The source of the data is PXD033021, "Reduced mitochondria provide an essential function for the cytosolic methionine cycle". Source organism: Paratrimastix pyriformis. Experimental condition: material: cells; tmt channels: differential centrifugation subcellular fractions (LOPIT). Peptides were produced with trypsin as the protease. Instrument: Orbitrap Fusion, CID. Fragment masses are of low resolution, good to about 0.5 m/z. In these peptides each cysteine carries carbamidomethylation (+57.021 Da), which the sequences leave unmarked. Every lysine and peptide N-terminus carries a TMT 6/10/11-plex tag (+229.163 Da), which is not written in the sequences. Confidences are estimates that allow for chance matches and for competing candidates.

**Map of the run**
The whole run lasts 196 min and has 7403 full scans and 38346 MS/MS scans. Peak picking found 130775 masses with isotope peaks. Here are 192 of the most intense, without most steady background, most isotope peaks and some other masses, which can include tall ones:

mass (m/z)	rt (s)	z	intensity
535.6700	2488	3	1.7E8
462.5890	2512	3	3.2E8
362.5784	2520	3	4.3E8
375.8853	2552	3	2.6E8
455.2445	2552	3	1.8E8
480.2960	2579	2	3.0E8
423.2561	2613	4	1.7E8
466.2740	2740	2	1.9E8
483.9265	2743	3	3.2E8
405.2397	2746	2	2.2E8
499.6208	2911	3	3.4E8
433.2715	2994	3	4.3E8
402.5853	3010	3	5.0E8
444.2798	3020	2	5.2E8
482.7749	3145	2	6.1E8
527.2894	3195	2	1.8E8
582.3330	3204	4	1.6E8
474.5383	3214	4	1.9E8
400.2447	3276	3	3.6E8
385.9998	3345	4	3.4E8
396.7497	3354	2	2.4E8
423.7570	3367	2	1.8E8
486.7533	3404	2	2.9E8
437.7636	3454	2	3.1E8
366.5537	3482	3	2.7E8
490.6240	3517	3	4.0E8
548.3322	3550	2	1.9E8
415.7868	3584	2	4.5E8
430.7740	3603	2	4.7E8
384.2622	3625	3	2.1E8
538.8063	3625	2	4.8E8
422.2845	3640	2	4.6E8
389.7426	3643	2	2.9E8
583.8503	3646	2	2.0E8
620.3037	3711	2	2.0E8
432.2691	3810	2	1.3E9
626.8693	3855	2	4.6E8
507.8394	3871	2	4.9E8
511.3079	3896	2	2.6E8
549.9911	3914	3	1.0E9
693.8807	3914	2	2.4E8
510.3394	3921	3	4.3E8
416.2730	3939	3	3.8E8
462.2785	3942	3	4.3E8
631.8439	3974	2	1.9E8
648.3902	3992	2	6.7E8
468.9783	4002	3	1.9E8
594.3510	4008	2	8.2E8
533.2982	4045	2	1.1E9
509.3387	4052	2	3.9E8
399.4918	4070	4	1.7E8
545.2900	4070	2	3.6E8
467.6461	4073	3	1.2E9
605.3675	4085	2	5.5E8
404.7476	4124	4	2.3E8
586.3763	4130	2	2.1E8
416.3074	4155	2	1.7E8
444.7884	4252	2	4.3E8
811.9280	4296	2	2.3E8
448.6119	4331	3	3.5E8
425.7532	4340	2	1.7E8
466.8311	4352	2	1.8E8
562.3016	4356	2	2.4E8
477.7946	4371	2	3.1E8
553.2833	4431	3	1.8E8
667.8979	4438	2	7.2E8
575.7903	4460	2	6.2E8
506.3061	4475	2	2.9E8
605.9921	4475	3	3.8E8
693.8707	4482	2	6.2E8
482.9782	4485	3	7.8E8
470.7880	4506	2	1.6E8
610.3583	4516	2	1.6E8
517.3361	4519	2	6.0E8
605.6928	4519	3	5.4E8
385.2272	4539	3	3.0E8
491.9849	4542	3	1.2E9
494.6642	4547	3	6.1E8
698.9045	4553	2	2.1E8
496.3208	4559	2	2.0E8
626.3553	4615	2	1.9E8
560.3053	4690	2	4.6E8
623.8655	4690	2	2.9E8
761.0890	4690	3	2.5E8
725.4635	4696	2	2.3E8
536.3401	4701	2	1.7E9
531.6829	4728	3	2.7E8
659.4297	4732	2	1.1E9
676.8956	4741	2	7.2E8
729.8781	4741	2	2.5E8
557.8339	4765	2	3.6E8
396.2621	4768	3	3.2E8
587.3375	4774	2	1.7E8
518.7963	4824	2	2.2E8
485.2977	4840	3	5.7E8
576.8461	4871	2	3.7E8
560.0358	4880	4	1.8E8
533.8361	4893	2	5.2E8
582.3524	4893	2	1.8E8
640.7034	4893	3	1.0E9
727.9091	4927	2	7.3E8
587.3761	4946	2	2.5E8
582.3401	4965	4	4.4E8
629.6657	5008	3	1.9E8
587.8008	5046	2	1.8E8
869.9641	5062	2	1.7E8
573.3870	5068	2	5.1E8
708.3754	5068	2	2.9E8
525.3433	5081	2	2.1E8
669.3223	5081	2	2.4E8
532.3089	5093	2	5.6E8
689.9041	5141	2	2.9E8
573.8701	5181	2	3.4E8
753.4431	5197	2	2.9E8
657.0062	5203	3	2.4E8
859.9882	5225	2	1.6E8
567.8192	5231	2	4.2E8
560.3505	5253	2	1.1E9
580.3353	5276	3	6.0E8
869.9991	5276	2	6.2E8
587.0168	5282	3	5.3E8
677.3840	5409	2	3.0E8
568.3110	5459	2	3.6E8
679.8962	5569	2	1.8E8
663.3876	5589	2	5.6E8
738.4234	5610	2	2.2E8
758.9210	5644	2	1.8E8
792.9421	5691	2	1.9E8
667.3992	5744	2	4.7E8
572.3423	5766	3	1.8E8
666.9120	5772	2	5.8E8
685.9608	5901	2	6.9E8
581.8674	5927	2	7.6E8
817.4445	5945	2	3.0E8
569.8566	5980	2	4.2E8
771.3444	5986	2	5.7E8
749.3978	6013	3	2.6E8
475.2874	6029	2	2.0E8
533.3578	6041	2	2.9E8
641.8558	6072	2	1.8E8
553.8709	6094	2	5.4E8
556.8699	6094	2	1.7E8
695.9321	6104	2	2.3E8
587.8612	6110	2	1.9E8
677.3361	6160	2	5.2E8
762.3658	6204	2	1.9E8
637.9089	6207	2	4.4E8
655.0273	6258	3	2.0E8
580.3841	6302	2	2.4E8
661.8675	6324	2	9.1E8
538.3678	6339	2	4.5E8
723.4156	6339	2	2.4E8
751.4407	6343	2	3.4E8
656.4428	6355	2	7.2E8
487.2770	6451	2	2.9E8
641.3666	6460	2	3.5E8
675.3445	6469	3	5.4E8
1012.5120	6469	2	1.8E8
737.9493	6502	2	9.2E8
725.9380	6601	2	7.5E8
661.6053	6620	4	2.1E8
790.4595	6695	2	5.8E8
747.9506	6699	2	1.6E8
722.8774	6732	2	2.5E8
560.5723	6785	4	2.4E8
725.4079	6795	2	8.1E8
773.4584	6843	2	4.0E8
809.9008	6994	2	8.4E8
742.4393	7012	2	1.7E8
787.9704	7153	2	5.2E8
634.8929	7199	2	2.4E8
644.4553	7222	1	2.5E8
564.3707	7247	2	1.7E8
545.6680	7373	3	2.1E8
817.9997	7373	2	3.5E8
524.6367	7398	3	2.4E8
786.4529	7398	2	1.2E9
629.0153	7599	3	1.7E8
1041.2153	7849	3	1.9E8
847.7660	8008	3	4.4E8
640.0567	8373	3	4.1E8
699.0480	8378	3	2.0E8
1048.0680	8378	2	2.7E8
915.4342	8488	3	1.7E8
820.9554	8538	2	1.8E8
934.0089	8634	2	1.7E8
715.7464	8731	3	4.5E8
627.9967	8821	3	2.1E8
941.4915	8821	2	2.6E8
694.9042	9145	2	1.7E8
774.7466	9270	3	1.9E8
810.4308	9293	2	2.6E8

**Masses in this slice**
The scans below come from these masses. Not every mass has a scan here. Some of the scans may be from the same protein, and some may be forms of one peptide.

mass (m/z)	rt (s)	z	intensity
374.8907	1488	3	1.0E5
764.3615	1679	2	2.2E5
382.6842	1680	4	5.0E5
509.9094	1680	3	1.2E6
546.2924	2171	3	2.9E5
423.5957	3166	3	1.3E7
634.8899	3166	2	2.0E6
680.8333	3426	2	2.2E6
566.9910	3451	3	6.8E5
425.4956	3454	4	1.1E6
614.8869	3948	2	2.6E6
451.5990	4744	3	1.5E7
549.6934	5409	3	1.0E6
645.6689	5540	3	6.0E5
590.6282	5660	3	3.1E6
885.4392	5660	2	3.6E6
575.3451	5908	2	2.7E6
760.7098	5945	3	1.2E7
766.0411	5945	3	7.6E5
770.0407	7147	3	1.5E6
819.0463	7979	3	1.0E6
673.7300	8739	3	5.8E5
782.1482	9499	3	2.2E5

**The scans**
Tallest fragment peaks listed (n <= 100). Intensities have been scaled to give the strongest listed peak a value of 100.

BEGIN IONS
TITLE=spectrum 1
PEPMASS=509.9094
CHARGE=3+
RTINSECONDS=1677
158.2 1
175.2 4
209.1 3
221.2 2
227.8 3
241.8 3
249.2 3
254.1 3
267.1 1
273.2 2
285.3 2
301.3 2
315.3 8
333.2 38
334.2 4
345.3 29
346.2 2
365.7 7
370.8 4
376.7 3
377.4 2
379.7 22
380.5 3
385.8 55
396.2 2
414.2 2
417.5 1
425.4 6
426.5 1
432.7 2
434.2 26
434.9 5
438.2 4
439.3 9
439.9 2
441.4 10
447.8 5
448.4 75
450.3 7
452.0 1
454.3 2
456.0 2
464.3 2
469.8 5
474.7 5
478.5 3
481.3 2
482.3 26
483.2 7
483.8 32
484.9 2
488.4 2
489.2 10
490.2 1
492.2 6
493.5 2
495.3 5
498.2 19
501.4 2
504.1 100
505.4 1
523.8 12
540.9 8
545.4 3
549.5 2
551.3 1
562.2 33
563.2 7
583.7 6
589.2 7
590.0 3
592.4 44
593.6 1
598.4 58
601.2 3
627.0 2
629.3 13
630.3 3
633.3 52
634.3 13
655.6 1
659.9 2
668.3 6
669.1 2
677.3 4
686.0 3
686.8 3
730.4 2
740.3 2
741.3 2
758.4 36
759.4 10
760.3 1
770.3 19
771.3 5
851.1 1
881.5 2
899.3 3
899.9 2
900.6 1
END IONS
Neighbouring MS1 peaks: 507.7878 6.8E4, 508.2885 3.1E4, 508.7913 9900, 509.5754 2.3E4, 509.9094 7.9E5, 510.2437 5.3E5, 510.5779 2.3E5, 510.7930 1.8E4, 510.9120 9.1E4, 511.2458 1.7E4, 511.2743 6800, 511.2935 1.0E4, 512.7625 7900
Fragment ions: 175.2: y1 +R, 333.2: y3 +GT, 562.2: y5 +ND, 633.3: y6 +A, 770.3: y7 +H, 385.8: y7 2+, 899.3: y8 +E, 450.3: y8 2+, 523.8: y9 2+ +F, 592.4: y10 2+ +H, 345.3: b1 +D, 482.3: b2 +H, 629.3: b3 +F, 758.4: b4 +E, 379.7: b4 2+, 448.4: b5 2+ +H, 483.8: b6 2+ +A, 540.9: b7 2+ +N, 598.4: b8 2+ +D, 677.3: b10 2+ +GT, 441.4: y8-H2O 2+, 439.3: b5-H2O 2+, 504.1: prec-H2O 3+, 483.2: b2 iso1, 563.2: y5 iso1, 630.3: b3 iso1, 634.3: y6 iso1, 759.4: b4 iso1, 771.3: y7 iso1
Call: DHFEHANDGTR (confidence 0.99)

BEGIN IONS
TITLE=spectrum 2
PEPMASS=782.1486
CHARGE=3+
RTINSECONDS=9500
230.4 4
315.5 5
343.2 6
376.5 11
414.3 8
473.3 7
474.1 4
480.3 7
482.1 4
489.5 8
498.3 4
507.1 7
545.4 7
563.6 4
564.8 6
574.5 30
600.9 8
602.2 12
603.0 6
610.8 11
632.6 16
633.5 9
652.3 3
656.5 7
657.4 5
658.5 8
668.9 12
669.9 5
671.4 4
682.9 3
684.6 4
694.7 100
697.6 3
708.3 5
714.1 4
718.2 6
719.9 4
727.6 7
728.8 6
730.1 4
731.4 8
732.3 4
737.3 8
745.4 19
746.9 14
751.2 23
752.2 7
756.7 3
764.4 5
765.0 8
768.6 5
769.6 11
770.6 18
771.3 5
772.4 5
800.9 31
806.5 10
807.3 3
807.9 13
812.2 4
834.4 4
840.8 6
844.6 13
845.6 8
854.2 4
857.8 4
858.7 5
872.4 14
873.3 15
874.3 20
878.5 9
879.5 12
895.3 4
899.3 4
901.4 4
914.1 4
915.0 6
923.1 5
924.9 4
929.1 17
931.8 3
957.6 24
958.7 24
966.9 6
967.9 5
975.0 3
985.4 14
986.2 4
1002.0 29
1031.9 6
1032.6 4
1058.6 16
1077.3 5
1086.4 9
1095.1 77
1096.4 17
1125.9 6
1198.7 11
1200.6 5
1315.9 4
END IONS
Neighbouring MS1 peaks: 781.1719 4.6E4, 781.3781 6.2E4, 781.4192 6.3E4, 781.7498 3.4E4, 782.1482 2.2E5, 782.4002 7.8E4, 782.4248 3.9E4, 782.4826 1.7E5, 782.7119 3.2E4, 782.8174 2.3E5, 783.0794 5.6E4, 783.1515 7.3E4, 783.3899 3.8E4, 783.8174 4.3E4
Fragment ions: 376.5: y1 +K, 489.5: y2 +L, 602.2: y3 +L, 731.4: y4 +E, 844.6: y5 +I, 694.7: y7 2+ +KW, 800.9: y9 2+ +PD, 600.9: y11 3+ +SI, 1002.0: y13 2+ +AM, 343.2: b1 +L, 414.3: b2 +A, 545.4: b3 +M, 632.6: b4 +S, 745.4: b5 +I, 957.6: b7 +PD, 751.2: b9 2+ +KW, 807.9: b10 2+ +I, 872.4: b11 2+ +E, 985.4: b13 2+ +LL, 633.5: b4 iso1, 732.3: y4 iso1, 845.6: y5 iso1
Call: LAMSIPDKWIELLK (confidence 0.99)

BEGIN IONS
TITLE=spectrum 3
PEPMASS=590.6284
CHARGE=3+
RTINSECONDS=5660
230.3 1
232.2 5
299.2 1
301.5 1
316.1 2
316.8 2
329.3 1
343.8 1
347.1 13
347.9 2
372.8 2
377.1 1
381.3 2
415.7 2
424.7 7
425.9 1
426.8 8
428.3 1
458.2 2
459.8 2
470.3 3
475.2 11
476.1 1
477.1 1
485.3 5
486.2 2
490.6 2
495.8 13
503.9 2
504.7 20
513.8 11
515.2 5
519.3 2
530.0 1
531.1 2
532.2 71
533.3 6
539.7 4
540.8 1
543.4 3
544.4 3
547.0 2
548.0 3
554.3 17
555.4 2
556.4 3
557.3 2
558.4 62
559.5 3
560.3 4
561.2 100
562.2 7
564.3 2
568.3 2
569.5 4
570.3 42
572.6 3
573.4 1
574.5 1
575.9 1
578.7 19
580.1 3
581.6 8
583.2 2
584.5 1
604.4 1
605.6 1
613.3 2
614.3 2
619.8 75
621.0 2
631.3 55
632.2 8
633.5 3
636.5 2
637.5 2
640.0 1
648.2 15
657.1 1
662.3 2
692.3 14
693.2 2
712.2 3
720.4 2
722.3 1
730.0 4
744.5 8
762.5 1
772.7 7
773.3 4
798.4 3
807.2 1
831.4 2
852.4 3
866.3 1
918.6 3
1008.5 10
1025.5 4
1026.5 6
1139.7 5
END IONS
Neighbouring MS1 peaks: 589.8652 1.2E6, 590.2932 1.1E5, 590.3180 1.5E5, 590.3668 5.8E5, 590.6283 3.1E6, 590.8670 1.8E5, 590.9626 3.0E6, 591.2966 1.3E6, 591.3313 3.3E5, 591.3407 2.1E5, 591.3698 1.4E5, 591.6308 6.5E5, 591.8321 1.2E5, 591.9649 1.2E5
Fragment ions: 232.2: y2 +GR, 347.1: y3 +N(+0.98), 475.2: y4 +Q, 532.2: y5 +G, 631.3: y6 +V, 744.5: y7 +L, 831.4: y8 +S, 459.8: y9 2+ +S, 539.7: y10 2+ +C, 692.3: b4, 852.4: b5 +C, 1026.5: b7 +SS, 513.8: b7 2+, 1139.7: b8 +L, 570.3: b8 2+, 619.8: b9 2+ +V, 648.2: b10 2+ +G, 712.2: b11 2+ +Q, 798.4: b13 2+ +N(+0.98)G, 515.2: y5-NH3, 1008.5: b7-H2O, 504.7: b7-H2O 2+, 561.2: b3-H2O or b8-H2O 2+, 476.1: y4 iso1, 533.3: y5 iso1, 632.2: y6 iso1, 693.2: b4 iso1
Call: DAYICSSLVGQN(+0.98)GR (confidence 0.95)

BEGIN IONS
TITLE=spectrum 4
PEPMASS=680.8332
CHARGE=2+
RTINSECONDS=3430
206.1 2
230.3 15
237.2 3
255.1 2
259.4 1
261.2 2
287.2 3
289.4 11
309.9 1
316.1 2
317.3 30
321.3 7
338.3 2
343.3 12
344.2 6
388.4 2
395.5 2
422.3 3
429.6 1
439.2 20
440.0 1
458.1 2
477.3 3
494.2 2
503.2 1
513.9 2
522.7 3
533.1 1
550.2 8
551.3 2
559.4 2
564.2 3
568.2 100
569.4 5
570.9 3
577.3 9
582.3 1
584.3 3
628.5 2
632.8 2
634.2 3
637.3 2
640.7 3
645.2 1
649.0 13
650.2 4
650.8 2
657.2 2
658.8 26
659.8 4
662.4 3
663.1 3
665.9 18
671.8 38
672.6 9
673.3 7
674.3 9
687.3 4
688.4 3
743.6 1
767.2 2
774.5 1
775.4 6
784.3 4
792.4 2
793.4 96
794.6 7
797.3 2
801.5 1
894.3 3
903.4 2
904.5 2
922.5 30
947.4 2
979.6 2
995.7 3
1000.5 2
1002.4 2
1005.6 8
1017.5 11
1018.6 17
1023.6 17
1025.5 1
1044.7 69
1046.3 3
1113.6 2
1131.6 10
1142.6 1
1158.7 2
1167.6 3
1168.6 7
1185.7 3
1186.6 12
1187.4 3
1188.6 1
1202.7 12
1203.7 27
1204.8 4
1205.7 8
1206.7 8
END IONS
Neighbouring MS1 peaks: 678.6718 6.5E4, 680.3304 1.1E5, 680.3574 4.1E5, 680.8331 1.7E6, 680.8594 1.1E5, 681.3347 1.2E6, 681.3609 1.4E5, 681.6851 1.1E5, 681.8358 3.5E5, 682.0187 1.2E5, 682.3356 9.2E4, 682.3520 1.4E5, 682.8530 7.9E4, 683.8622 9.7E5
Fragment ions: 439.2: y3 +TYR, 568.2: y4 +E, 947.4: y7 +YTD, 1044.7: y8 +P, 317.3: b1 +S, 577.3: b3 +PY, 793.4: b5 +TD, 922.5: b6 +E, 1023.6: b7 +T, 1186.6: b8 +Y, 321.3: y2-NH3, 422.3: y3-NH3, 550.2: y4-H2O, 775.4: b5-H2O, 904.5: b6-H2O, 1005.6: b7-H2O, 1168.6: b8-H2O, 289.4: a1, 671.8: prec-H2O 2+, 569.4: y4 iso1, 794.6: b5 iso1, 1187.4: b8 iso1
Call: SPYTDETYR (confidence 0.99)

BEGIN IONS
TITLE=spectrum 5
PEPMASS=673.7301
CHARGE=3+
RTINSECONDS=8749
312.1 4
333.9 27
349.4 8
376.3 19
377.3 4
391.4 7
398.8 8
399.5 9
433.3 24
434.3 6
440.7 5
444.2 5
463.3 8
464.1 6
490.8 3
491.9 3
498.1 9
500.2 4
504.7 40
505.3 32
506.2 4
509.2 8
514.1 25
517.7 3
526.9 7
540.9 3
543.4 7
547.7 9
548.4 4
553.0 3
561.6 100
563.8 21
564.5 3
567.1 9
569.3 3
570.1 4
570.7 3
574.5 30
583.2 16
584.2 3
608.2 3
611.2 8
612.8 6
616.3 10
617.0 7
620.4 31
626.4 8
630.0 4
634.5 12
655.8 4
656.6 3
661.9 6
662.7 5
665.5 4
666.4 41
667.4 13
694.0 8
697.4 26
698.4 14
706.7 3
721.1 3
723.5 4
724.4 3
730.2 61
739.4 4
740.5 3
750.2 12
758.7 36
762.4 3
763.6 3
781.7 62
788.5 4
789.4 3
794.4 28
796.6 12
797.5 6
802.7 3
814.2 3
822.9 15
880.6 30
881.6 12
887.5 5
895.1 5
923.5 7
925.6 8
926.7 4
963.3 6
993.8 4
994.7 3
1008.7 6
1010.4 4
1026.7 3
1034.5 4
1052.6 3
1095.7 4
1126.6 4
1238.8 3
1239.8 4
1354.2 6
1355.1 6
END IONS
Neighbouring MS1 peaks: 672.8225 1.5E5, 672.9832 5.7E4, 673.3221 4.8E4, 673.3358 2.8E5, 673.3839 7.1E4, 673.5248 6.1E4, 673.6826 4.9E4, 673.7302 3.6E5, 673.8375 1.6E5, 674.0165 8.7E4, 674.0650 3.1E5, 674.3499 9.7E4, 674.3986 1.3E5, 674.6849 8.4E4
Fragment ions: 376.3: y1 +K, 433.3: y2 +G, 504.7: y3 +A, 561.6: y4 +G, 788.5: y6 +NL, 723.5: b5, 567.1: b8 2+ +YMD, 616.3: b9 2+ +V, 730.2: b11 2+ +NL, 758.7: b12 2+ +G, 794.4: b13 2+ +A, 822.9: b14 2+ +G, 377.3: y1 iso1, 434.3: y2 iso1
Call: AVPLLYMDVNLGAGK (confidence 0.99)

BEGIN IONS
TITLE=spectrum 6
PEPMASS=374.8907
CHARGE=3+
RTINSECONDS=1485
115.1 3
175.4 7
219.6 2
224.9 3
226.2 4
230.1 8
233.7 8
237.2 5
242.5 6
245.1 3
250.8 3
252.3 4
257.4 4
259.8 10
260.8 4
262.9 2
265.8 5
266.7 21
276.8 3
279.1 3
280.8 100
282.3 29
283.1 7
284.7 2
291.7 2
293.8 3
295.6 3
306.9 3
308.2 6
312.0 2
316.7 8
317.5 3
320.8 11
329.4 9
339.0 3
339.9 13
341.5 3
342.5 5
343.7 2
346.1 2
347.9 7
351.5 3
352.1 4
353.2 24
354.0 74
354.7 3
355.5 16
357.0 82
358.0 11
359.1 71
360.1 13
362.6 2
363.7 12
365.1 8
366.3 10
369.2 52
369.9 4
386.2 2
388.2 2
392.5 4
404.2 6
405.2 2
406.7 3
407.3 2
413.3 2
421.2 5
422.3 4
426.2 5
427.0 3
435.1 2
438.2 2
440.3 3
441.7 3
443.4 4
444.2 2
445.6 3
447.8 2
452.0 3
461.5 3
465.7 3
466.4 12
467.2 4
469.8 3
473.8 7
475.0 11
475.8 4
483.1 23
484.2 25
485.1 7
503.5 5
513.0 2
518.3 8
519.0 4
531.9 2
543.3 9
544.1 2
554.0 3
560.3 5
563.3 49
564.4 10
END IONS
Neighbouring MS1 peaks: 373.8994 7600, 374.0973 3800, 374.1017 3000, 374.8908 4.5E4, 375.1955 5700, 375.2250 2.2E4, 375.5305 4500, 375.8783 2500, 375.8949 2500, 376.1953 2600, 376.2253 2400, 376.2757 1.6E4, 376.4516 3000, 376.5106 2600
Fragment ions: 369.2: y3 +PPR, 233.7: y4 2+ +P, 563.3: y5 +P, 282.3: y5 2+, 560.3: b3 +SRS, 280.8: b3 2+, 329.4: b4 2+ +P, 475.0: b7 2+ +PPP, 543.3: b3-NH3, 564.4: y5 iso1
Call: SRSPPPPR (confidence 0.70)

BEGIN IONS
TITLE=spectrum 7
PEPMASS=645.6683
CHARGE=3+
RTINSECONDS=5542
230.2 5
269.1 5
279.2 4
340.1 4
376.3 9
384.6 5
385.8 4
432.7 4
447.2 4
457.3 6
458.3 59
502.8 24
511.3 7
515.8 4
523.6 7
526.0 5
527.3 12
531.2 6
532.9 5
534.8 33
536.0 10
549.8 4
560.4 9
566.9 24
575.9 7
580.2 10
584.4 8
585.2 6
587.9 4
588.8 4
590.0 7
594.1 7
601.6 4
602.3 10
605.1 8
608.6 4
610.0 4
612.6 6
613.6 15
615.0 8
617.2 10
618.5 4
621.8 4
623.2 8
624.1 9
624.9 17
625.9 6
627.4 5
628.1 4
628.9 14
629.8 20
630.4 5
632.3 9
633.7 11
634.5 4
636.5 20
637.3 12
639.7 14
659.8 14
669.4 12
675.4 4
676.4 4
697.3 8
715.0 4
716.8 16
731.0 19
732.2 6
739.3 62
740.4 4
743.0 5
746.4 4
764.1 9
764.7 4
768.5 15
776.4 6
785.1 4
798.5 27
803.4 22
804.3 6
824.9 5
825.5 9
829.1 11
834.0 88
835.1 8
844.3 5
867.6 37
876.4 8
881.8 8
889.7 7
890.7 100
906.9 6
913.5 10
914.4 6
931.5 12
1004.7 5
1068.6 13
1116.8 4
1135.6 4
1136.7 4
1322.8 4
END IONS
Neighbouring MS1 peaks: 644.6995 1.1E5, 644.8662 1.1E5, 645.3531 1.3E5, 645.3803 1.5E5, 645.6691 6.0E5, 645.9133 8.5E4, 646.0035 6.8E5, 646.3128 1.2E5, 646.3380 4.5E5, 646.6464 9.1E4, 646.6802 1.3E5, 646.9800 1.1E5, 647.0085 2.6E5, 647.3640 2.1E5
Fragment ions: 617.2: y5, 803.4: y7 +AD, 931.5: y8 +Q, 1068.6: y9 +H, 534.8: y9 2+, 584.4: y10 2+ +V, 633.7: y11 2+ +V, 739.3: y13 2+ +PN, 458.3: b2 +ID, 669.4: b4 +PN, 768.5: b5 +V, 867.6: b6 +V, 1004.7: b7 +H, 502.8: b7 2+, 566.9: b8 2+ +Q, 602.3: b9 2+ +A, 659.8: b10 2+ +D, 716.8: b11 2+ +N, 798.5: b12 2+ +Y, 834.0: b13 2+ +A, 890.7: b14 2+ +I, 913.5: y8-H2O, 624.9: y11-H2O 2+, 527.3: a3, 639.7: prec-H2O 3+, 804.3: y7 iso1
Call: IDPNVVHQADNYAIH (confidence 0.99)

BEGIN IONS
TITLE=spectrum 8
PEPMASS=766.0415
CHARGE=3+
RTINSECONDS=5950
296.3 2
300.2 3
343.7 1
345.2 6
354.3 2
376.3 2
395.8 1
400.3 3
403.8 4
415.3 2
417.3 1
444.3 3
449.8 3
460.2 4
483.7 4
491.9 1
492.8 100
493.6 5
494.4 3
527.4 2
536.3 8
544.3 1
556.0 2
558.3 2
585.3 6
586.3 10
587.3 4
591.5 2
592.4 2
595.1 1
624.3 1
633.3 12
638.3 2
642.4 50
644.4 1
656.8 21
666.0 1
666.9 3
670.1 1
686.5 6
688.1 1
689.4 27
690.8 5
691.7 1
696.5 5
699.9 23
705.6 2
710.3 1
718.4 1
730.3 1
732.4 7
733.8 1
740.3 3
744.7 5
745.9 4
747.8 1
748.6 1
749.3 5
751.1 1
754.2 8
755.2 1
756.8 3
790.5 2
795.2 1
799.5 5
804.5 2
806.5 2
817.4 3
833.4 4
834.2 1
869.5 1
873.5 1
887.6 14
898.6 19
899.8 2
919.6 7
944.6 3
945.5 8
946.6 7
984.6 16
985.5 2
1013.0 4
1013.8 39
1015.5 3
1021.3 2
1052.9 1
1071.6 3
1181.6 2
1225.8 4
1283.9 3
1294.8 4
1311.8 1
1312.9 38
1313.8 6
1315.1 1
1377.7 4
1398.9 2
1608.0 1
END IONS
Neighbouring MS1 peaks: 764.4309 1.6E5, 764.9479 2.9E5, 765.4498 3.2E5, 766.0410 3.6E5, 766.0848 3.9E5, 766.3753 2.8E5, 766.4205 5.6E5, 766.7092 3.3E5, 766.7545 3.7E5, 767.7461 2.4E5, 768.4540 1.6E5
Fragment ions: 833.4: y7, 1181.6: y10 +CGM, 1377.7: y12 +PV, 403.8: b6 2+, 919.6: b7 +L, 460.2: b7 2+, 558.3: b9 2+ +PV, 666.9: b11 2+ +CG, 732.4: b12 2+ +M, 887.6: b15 2+ +PVD, 633.3: b4-NH3, 689.4: y12 2+ or b5-H2O
Call: GPHEGVLPVCGMPVDEM(+15.99)AR (confidence 0.85)

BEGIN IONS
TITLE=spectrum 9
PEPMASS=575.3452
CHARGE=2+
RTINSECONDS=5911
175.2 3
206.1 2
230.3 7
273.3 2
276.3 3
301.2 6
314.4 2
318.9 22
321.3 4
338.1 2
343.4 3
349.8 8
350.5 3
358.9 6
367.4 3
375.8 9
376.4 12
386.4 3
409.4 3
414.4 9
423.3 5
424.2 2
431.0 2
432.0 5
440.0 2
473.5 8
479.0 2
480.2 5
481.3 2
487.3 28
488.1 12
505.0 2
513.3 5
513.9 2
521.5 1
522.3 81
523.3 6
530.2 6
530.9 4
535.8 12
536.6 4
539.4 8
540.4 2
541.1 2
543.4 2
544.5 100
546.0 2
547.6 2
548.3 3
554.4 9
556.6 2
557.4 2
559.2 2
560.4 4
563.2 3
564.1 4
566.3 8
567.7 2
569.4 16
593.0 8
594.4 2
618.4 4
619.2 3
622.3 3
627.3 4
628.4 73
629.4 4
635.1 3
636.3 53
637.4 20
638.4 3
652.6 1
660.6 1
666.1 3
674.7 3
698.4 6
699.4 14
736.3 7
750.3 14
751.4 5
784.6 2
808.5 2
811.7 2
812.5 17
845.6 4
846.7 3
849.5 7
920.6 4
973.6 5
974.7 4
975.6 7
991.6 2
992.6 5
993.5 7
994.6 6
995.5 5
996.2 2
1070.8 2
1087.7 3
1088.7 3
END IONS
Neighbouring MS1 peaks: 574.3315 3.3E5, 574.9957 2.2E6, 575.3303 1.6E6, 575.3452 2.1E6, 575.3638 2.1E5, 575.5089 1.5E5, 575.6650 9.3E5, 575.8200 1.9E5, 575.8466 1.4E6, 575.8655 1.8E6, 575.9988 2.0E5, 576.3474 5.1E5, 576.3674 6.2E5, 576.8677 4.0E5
Fragment ions: 175.2: y1 +R, 522.3: y4 +ALY, 736.3: y6 +VD, 849.5: y7 +I, 301.2: b1 +A, 414.4: b2 +I, 513.3: b3 +V, 628.4: b4 +D, 699.4: b5 +A, 812.5: b6 +L, 975.6: b7 +Y, 273.3: a1, 386.4: a2, 523.3: y4 iso1, 629.4: b4 iso1
Call: AIVDALYR (confidence 0.99)

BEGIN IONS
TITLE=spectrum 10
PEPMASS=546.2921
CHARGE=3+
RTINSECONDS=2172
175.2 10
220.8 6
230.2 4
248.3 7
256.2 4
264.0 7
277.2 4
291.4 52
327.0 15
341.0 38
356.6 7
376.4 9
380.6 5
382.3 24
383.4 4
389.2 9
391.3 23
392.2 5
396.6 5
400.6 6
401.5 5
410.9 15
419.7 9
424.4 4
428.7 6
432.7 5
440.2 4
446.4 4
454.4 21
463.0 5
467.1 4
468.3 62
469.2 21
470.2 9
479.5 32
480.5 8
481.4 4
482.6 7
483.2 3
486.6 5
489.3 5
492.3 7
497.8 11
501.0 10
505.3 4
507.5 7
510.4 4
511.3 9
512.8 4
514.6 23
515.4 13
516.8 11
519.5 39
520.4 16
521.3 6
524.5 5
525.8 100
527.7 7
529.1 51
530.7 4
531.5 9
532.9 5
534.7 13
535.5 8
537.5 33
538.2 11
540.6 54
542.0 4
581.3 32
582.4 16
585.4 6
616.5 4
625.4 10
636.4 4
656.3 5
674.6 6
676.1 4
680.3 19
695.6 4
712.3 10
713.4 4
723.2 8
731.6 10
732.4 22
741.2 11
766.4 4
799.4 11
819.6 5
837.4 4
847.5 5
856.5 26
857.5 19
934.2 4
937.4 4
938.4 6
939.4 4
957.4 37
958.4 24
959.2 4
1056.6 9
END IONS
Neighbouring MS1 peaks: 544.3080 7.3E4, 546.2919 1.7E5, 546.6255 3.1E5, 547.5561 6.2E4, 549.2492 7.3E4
Fragment ions: 175.2: y1 +R, 389.2: y3 +VD, 712.3: y6 +GEH, 799.4: y7 +S, 856.5: y8 +G, 428.7: y8 2+, 957.4: y9 +T, 479.5: y9 2+, 1056.6: y10 +V, 529.1: y10 2+, 585.4: y11 2+ +I, 468.3: b2 +TH, 581.3: b3 +I, 291.4: b3 2+, 680.3: b4 +V, 341.0: b4 2+, 454.4: b7-H2O 2+, 723.2: b12-H2O 2+, 391.3: b5 2+ or y7-H2O 2+, 419.7: b6 2+ or y8-H2O 2+, 540.6: prec-H2O 3+, 469.2: b2 iso1, 582.4: b3 iso1, 713.4: y6 iso1, 958.4: y9 iso1
Call: THIVTGSGEHVDR (confidence 0.99)

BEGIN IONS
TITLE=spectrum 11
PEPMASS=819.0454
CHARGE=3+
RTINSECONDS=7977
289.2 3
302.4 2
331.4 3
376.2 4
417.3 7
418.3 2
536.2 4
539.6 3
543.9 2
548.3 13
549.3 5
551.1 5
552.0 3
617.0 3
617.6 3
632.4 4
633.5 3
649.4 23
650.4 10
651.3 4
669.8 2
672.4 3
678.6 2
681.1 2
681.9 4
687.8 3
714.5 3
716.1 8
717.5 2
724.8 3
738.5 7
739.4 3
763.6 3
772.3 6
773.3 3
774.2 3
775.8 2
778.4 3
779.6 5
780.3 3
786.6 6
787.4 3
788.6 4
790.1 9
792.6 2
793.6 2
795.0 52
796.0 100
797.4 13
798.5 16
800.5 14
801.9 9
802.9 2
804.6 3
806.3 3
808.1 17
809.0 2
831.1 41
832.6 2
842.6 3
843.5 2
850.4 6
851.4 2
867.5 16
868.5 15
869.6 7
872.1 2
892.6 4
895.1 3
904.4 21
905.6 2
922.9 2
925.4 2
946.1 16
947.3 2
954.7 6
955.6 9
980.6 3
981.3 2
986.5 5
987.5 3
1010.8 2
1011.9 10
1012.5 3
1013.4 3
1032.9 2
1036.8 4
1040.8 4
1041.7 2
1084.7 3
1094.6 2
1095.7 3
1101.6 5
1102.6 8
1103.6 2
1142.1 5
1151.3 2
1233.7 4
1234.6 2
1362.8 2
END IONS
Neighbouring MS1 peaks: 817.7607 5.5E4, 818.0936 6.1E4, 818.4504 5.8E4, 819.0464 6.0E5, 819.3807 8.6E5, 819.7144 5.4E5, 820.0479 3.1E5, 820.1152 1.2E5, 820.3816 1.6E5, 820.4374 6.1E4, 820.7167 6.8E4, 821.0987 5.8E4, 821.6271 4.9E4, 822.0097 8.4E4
Fragment ions: 289.2: y2 +NR, 417.3: y3 +Q, 548.3: y4 +M, 649.4: y5 +T, 867.5: y7 +AF, 980.6: y8 +L, 1094.6: y9 +N, 331.4: b1 +T, 672.4: b4 +PDE, 800.5: b5 +Q, 986.5: b6 +W, 1101.6: b7 +D, 795.0: b11 2+, 904.4: b13 2+ +AF, 632.4: y5-NH3, 418.3: y3 iso1, 549.3: y4 iso1, 650.4: y5 iso1, 987.5: b6 iso1
Call: TPDEQWDMENLAFTMQNR (confidence 0.99)

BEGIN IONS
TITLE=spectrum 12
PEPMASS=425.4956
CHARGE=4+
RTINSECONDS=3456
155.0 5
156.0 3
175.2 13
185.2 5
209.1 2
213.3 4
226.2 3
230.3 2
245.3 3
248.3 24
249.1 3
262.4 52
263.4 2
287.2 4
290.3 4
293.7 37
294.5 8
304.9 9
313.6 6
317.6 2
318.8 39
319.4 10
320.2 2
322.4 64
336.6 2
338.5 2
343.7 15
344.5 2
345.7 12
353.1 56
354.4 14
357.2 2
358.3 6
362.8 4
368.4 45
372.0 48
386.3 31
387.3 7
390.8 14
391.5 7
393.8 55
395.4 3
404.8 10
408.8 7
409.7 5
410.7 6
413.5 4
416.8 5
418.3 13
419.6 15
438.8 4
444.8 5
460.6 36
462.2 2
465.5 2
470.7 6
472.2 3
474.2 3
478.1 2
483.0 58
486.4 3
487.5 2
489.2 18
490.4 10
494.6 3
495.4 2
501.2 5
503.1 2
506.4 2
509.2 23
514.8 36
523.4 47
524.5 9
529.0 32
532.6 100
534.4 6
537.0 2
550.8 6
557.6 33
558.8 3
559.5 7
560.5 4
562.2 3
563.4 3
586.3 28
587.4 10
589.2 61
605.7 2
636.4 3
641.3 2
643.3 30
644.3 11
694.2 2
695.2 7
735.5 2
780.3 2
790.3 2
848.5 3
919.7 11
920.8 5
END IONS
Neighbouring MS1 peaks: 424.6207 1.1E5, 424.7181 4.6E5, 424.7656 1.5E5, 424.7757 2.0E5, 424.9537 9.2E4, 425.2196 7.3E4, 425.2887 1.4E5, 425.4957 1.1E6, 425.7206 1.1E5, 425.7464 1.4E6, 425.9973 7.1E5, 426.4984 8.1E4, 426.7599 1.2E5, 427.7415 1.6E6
Fragment ions: 175.2: y1 +R, 418.3: y3 +QD, 489.2: y4 +A, 586.3: y5 +P, 293.7: y5 2+, 643.3: y6 +G, 780.3: y7 +H, 390.8: y7 2+, 483.0: y9 2+ +LA, 532.6: y10 2+ +V, 589.2: y11 2+ +L, 287.2: b1 +G, 386.3: b2 +V, 262.4: b3 2+ +H, 636.4: b4 +L, 318.8: b4 2+, 735.5: b5 +V, 368.4: b5 2+, 848.5: b6 +L, 919.7: b7 +A, 460.6: b7 2+, 529.0: b8 2+ +H, 353.1: b8 3+, 557.6: b9 2+ +G, 372.0: b9 3+, 641.3: b11 2+ +PA, 509.2: b13 3+ +QD, 322.4: y9 3+ or y6 2+, 523.4: b3 or y10-H2O 2+, 387.3: b2 iso1, 587.4: y5 iso1, 644.3: y6 iso1, 920.8: b7 iso1
Call: GVHLVLAHGPAQDR (confidence 0.99)

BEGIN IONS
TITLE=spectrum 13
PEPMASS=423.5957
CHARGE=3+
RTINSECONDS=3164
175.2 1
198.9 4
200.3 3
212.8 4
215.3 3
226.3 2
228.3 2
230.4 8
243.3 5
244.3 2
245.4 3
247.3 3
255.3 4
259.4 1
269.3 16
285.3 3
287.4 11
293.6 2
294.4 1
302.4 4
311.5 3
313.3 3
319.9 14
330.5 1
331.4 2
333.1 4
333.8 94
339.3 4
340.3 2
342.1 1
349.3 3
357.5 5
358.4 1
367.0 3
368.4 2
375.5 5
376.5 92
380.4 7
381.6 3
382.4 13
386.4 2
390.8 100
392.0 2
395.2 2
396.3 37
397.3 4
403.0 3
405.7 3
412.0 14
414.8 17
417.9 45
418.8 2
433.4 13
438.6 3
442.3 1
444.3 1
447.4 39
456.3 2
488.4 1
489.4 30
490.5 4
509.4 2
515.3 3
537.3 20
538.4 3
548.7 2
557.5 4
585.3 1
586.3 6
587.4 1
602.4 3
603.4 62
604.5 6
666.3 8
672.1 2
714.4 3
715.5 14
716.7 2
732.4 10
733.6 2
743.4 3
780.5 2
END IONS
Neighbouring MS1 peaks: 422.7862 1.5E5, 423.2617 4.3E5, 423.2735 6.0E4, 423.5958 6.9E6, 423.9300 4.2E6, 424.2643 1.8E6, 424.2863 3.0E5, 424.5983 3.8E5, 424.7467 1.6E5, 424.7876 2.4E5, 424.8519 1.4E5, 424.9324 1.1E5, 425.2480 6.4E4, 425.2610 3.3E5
Fragment ions: 489.4: y2 +LK, 603.4: y3 +N, 732.4: y4 +E, 537.3: b3 +GHI, 269.3: b3 2+, 666.3: b4 +E, 333.8: b4 2+, 780.5: b5 +N, 390.8: b5 2+, 447.4: b6 2+ +L, 715.5: y4-NH3, 396.3: a2, 509.4: a3, 417.9: prec-H2O 3+, 490.5: y2 iso1, 538.4: b3 iso1, 604.5: y3 iso1, 733.6: y4 iso1
Call: GHIENLK (confidence 0.99)

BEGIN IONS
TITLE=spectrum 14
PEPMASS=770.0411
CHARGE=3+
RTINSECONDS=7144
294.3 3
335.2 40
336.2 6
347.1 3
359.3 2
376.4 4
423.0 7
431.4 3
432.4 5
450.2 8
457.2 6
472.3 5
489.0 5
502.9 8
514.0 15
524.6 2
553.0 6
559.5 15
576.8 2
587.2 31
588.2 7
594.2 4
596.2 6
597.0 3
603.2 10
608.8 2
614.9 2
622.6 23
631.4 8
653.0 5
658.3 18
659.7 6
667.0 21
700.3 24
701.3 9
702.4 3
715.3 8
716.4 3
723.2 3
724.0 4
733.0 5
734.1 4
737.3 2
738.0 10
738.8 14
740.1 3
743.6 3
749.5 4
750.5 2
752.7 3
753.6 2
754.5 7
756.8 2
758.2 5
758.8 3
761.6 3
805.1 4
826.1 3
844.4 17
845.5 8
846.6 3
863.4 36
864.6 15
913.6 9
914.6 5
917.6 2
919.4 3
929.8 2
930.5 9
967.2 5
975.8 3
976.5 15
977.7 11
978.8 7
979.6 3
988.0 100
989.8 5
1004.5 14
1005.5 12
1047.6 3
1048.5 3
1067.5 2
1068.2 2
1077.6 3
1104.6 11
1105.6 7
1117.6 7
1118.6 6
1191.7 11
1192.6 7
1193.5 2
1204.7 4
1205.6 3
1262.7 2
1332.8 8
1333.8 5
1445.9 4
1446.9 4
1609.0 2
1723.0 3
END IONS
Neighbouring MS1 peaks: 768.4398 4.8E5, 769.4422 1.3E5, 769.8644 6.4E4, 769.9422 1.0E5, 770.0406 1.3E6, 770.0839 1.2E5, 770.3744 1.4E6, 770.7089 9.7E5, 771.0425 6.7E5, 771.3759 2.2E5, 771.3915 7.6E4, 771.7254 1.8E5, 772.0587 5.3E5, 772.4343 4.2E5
Fragment ions: 335.2: y2 +CR, 450.2: y3 +D, 587.2: y4 +H, 700.3: y5 +L, 863.4: y6 +Y, 976.5: y7 +L, 1047.6: y8 +A, 1104.6: y9 +G, 553.0: y9 2+, 1191.7: y10 +S, 596.2: y10 2+, 653.0: y11 2+ +L, 733.0: y12 2+ +C, 826.1: y14 2+ +GE, 359.3: b1 +E, 472.3: b2 +L, 658.3: b3 +W, 715.3: b4 +G, 844.4: b5 +E, 1004.5: b6 +C, 502.9: b6 2+, 1117.6: b7 +L, 559.5: b7 2+, 1204.7: b8 +S, 603.2: b8 2+, 631.4: b9 2+ +G, 1332.8: b10 +A, 667.0: b10 2+, 1609.0: b12 +LY, 805.1: b12 2+, 988.0: b15 2+ +LHD, 622.6: b9-H2O 2+, 588.2: y4 iso1, 701.3: y5 iso1, 716.4: b4 iso1, 845.5: b5 iso1, 864.6: y6 iso1, 977.7: y7 iso1, 1048.5: y8 iso1, 1105.6: y9 iso1, 1192.6: y10 iso1, 1205.6: b8 iso1, 1333.8: b10 iso1
Call: ELWGECLSGALYLHDCR (confidence 0.99)

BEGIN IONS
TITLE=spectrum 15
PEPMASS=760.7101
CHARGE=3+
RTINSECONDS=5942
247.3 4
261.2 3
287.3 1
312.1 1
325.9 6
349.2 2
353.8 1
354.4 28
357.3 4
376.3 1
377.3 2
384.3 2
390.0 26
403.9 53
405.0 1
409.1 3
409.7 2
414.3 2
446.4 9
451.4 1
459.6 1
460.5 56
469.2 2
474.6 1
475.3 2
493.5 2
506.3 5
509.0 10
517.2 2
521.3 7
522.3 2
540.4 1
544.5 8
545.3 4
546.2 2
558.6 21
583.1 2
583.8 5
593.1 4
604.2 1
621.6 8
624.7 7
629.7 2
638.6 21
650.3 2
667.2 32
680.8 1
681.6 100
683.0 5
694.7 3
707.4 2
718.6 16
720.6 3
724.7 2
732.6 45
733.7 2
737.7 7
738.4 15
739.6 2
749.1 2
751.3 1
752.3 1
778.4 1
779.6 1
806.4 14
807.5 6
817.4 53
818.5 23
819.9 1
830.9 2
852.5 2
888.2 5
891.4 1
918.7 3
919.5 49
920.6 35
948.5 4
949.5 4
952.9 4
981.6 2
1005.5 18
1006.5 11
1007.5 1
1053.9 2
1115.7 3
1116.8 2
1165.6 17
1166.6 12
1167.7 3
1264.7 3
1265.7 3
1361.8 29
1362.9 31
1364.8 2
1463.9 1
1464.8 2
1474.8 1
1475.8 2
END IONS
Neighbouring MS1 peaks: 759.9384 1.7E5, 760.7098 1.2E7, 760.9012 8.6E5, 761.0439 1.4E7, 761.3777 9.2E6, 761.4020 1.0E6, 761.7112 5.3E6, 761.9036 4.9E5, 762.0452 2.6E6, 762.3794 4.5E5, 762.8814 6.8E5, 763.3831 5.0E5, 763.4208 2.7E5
Compared with scan 8, the neutral mass is about 15.99 Da lighter. Recurring here: that scan's b6 2+, b7, b7 2+, b9 2+, b11 2+ and b12 2+. Moved by the same mass: that scan's y7 to 817.4, y10 to 1165.6, y12 to 1361.8.
Fragment ions: 506.3: y4, 817.4: y7 +PVD, 948.5: y8 +M, 1005.5: y9 +G, 1165.6: y10 +C, 1264.7: y11 +V, 1361.8: y12 +P, 681.6: y12 2+, 384.3: b2 +GP, 521.3: b3 +H, 261.2: b3 2+, 650.3: b4 +E, 325.9: b4 2+, 707.4: b5 +G, 354.4: b5 2+, 806.4: b6 +V, 403.9: b6 2+, 919.5: b7 +L, 460.5: b7 2+, 509.0: b8 2+ +P, 1115.7: b9 +V, 558.6: b9 2+, 638.6: b10 2+ +C, 667.2: b11 2+ +G, 732.6: b12 2+ +M, 888.2: b15 2+ +PVD, 522.3: b3 iso1, 807.5: b6 iso1, 818.5: y7 iso1, 920.6: b7 iso1, 1006.5: y9 iso1, 1116.8: b9 iso1, 1166.6: y10 iso1, 1362.9: y12 iso1
Call: GPHEGVLPVCGMPVDEMAR (confidence 0.99)

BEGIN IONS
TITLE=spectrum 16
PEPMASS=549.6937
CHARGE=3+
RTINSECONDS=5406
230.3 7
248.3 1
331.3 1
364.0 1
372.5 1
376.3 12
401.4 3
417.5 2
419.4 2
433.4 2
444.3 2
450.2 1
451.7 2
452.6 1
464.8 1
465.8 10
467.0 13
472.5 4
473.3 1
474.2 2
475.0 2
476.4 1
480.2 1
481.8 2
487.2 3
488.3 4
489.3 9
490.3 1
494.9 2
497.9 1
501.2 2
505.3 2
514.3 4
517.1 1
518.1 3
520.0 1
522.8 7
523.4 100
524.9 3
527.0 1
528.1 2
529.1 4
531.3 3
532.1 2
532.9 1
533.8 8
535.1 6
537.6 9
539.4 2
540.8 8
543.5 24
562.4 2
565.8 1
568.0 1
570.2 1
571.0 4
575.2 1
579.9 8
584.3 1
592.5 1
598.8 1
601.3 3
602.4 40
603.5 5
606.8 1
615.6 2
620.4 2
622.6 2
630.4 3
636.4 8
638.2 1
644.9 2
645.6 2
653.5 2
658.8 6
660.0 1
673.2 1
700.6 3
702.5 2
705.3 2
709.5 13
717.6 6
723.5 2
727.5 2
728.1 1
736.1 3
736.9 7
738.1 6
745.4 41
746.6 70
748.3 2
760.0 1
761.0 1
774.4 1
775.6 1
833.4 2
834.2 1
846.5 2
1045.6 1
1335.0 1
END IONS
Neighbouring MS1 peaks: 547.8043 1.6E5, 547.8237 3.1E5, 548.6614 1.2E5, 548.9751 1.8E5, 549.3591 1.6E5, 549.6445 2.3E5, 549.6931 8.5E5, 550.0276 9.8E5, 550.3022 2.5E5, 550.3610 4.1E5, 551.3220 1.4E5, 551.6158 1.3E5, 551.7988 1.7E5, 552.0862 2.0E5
Fragment ions: 376.3: y1 +K, 489.3: y2 +L, 717.6: y4 +DL, 658.8: y7 2+ +LKE, 444.3: b2 +TL, 401.4: b3 2+ +K, 465.8: b4 2+ +E, 523.4: b5 2+ +D, 579.9: b6 2+ +L, 636.4: b7 2+ +L, 472.5: y2-NH3, 700.6: y4-NH3, 514.3: b5-H2O 2+, 571.0: b6-H2O 2+, 602.4: y3 or y6 2+, 473.3: y2-NH3 iso1, 490.3: y2 iso1
Call: TLKEDLLK (confidence 0.99)

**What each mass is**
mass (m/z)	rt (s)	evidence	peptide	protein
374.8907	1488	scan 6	SRSPPPPR (uncertain)	Cap-specific mRNA (nucleoside-2'-O-)-methyltransferase 1 (A0ABQ8UWT4), if the peptide is right
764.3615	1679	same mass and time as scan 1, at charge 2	DHFEHANDGTR	1,4-alpha-glucan branching enzyme (A0ABQ8UQU5)
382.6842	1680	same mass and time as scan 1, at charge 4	DHFEHANDGTR	1,4-alpha-glucan branching enzyme (A0ABQ8UQU5)
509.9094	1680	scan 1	DHFEHANDGTR	1,4-alpha-glucan branching enzyme (A0ABQ8UQU5)
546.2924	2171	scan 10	THIVTGSGEHVDR	1,4-alpha-glucan branching enzyme (A0ABQ8UQU5)
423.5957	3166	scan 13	GHIENLK	Arsenite methyltransferase (A0ABQ8UHB6)
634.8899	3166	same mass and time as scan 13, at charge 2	GHIENLK	Arsenite methyltransferase (A0ABQ8UHB6)
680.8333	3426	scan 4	SPYTDETYR	Uncharacterized protein (A0ABQ8UKT0)
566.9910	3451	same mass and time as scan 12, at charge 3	GVHLVLAHGPAQDR	Cap-specific mRNA (nucleoside-2'-O-)-methyltransferase 1 (A0ABQ8UWT4)
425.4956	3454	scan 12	GVHLVLAHGPAQDR	Cap-specific mRNA (nucleoside-2'-O-)-methyltransferase 1 (A0ABQ8UWT4)
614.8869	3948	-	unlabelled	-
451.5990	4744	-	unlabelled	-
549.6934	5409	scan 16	TLKEDLLK	1,4-alpha-glucan branching enzyme (A0ABQ8UQU5)
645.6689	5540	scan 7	IDPNVVHQADNYAIH	1,4-alpha-glucan branching enzyme (A0ABQ8UQU5)
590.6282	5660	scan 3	DAYICSSLVGQN(+0.98)GR	Arsenite methyltransferase (A0ABQ8UHB6)
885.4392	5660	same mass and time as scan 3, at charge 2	DAYICSSLVGQN(+0.98)GR	Arsenite methyltransferase (A0ABQ8UHB6)
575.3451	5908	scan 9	AIVDALYR	Cap-specific mRNA (nucleoside-2'-O-)-methyltransferase 1 (A0ABQ8UWT4)
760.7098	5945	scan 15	GPHEGVLPVCGMPVDEMAR	Arsenite methyltransferase (A0ABQ8UHB6)
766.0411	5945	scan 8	GPHEGVLPVCGMPVDEM(+15.99)AR	Arsenite methyltransferase (A0ABQ8UHB6)
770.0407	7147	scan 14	ELWGECLSGALYLHDCR	Arsenite methyltransferase (A0ABQ8UHB6)
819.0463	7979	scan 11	TPDEQWDMENLAFTMQNR	1,4-alpha-glucan branching enzyme (A0ABQ8UQU5)
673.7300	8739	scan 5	AVPLLYMDVNLGAGK	Uncharacterized protein (A0ABQ8UKT0)
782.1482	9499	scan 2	LAMSIPDKWIELLK	1,4-alpha-glucan branching enzyme (A0ABQ8UQU5)

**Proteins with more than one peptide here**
- Scans 1, 2, 7, 10, 11 and 16: 6 peptides of 1,4-alpha-glucan branching enzyme (PAPYR_4113, A0ABQ8UQU5). These scans cover residues 40-50, 164-176, 454-467, 469-486, 682-696 and 3256-3263 of its 3527 residues.
- Scans 3, 8, 13, 14 and 15: 4 peptides of Arsenite methyltransferase (PAPYR_6940, A0ABQ8UHB6). These scans cover residues 115-128, 165-171, 236-252 and 515-533 of its 690 residues.
- Scans 4 and 5: 2 peptides of Uncharacterized protein (PAPYR_5087, A0ABQ8UKT0). These scans cover residues 643-651 and 671-685 of its 981 residues.
- Scans 9 and 12: 2 peptides of Cap-specific mRNA (nucleoside-2'-O-)-methyltransferase 1 (PAPYR_288, A0ABQ8UWT4). These scans cover residues 269-282 and 435-442 of its 627 residues. Scan 6 may belong here too.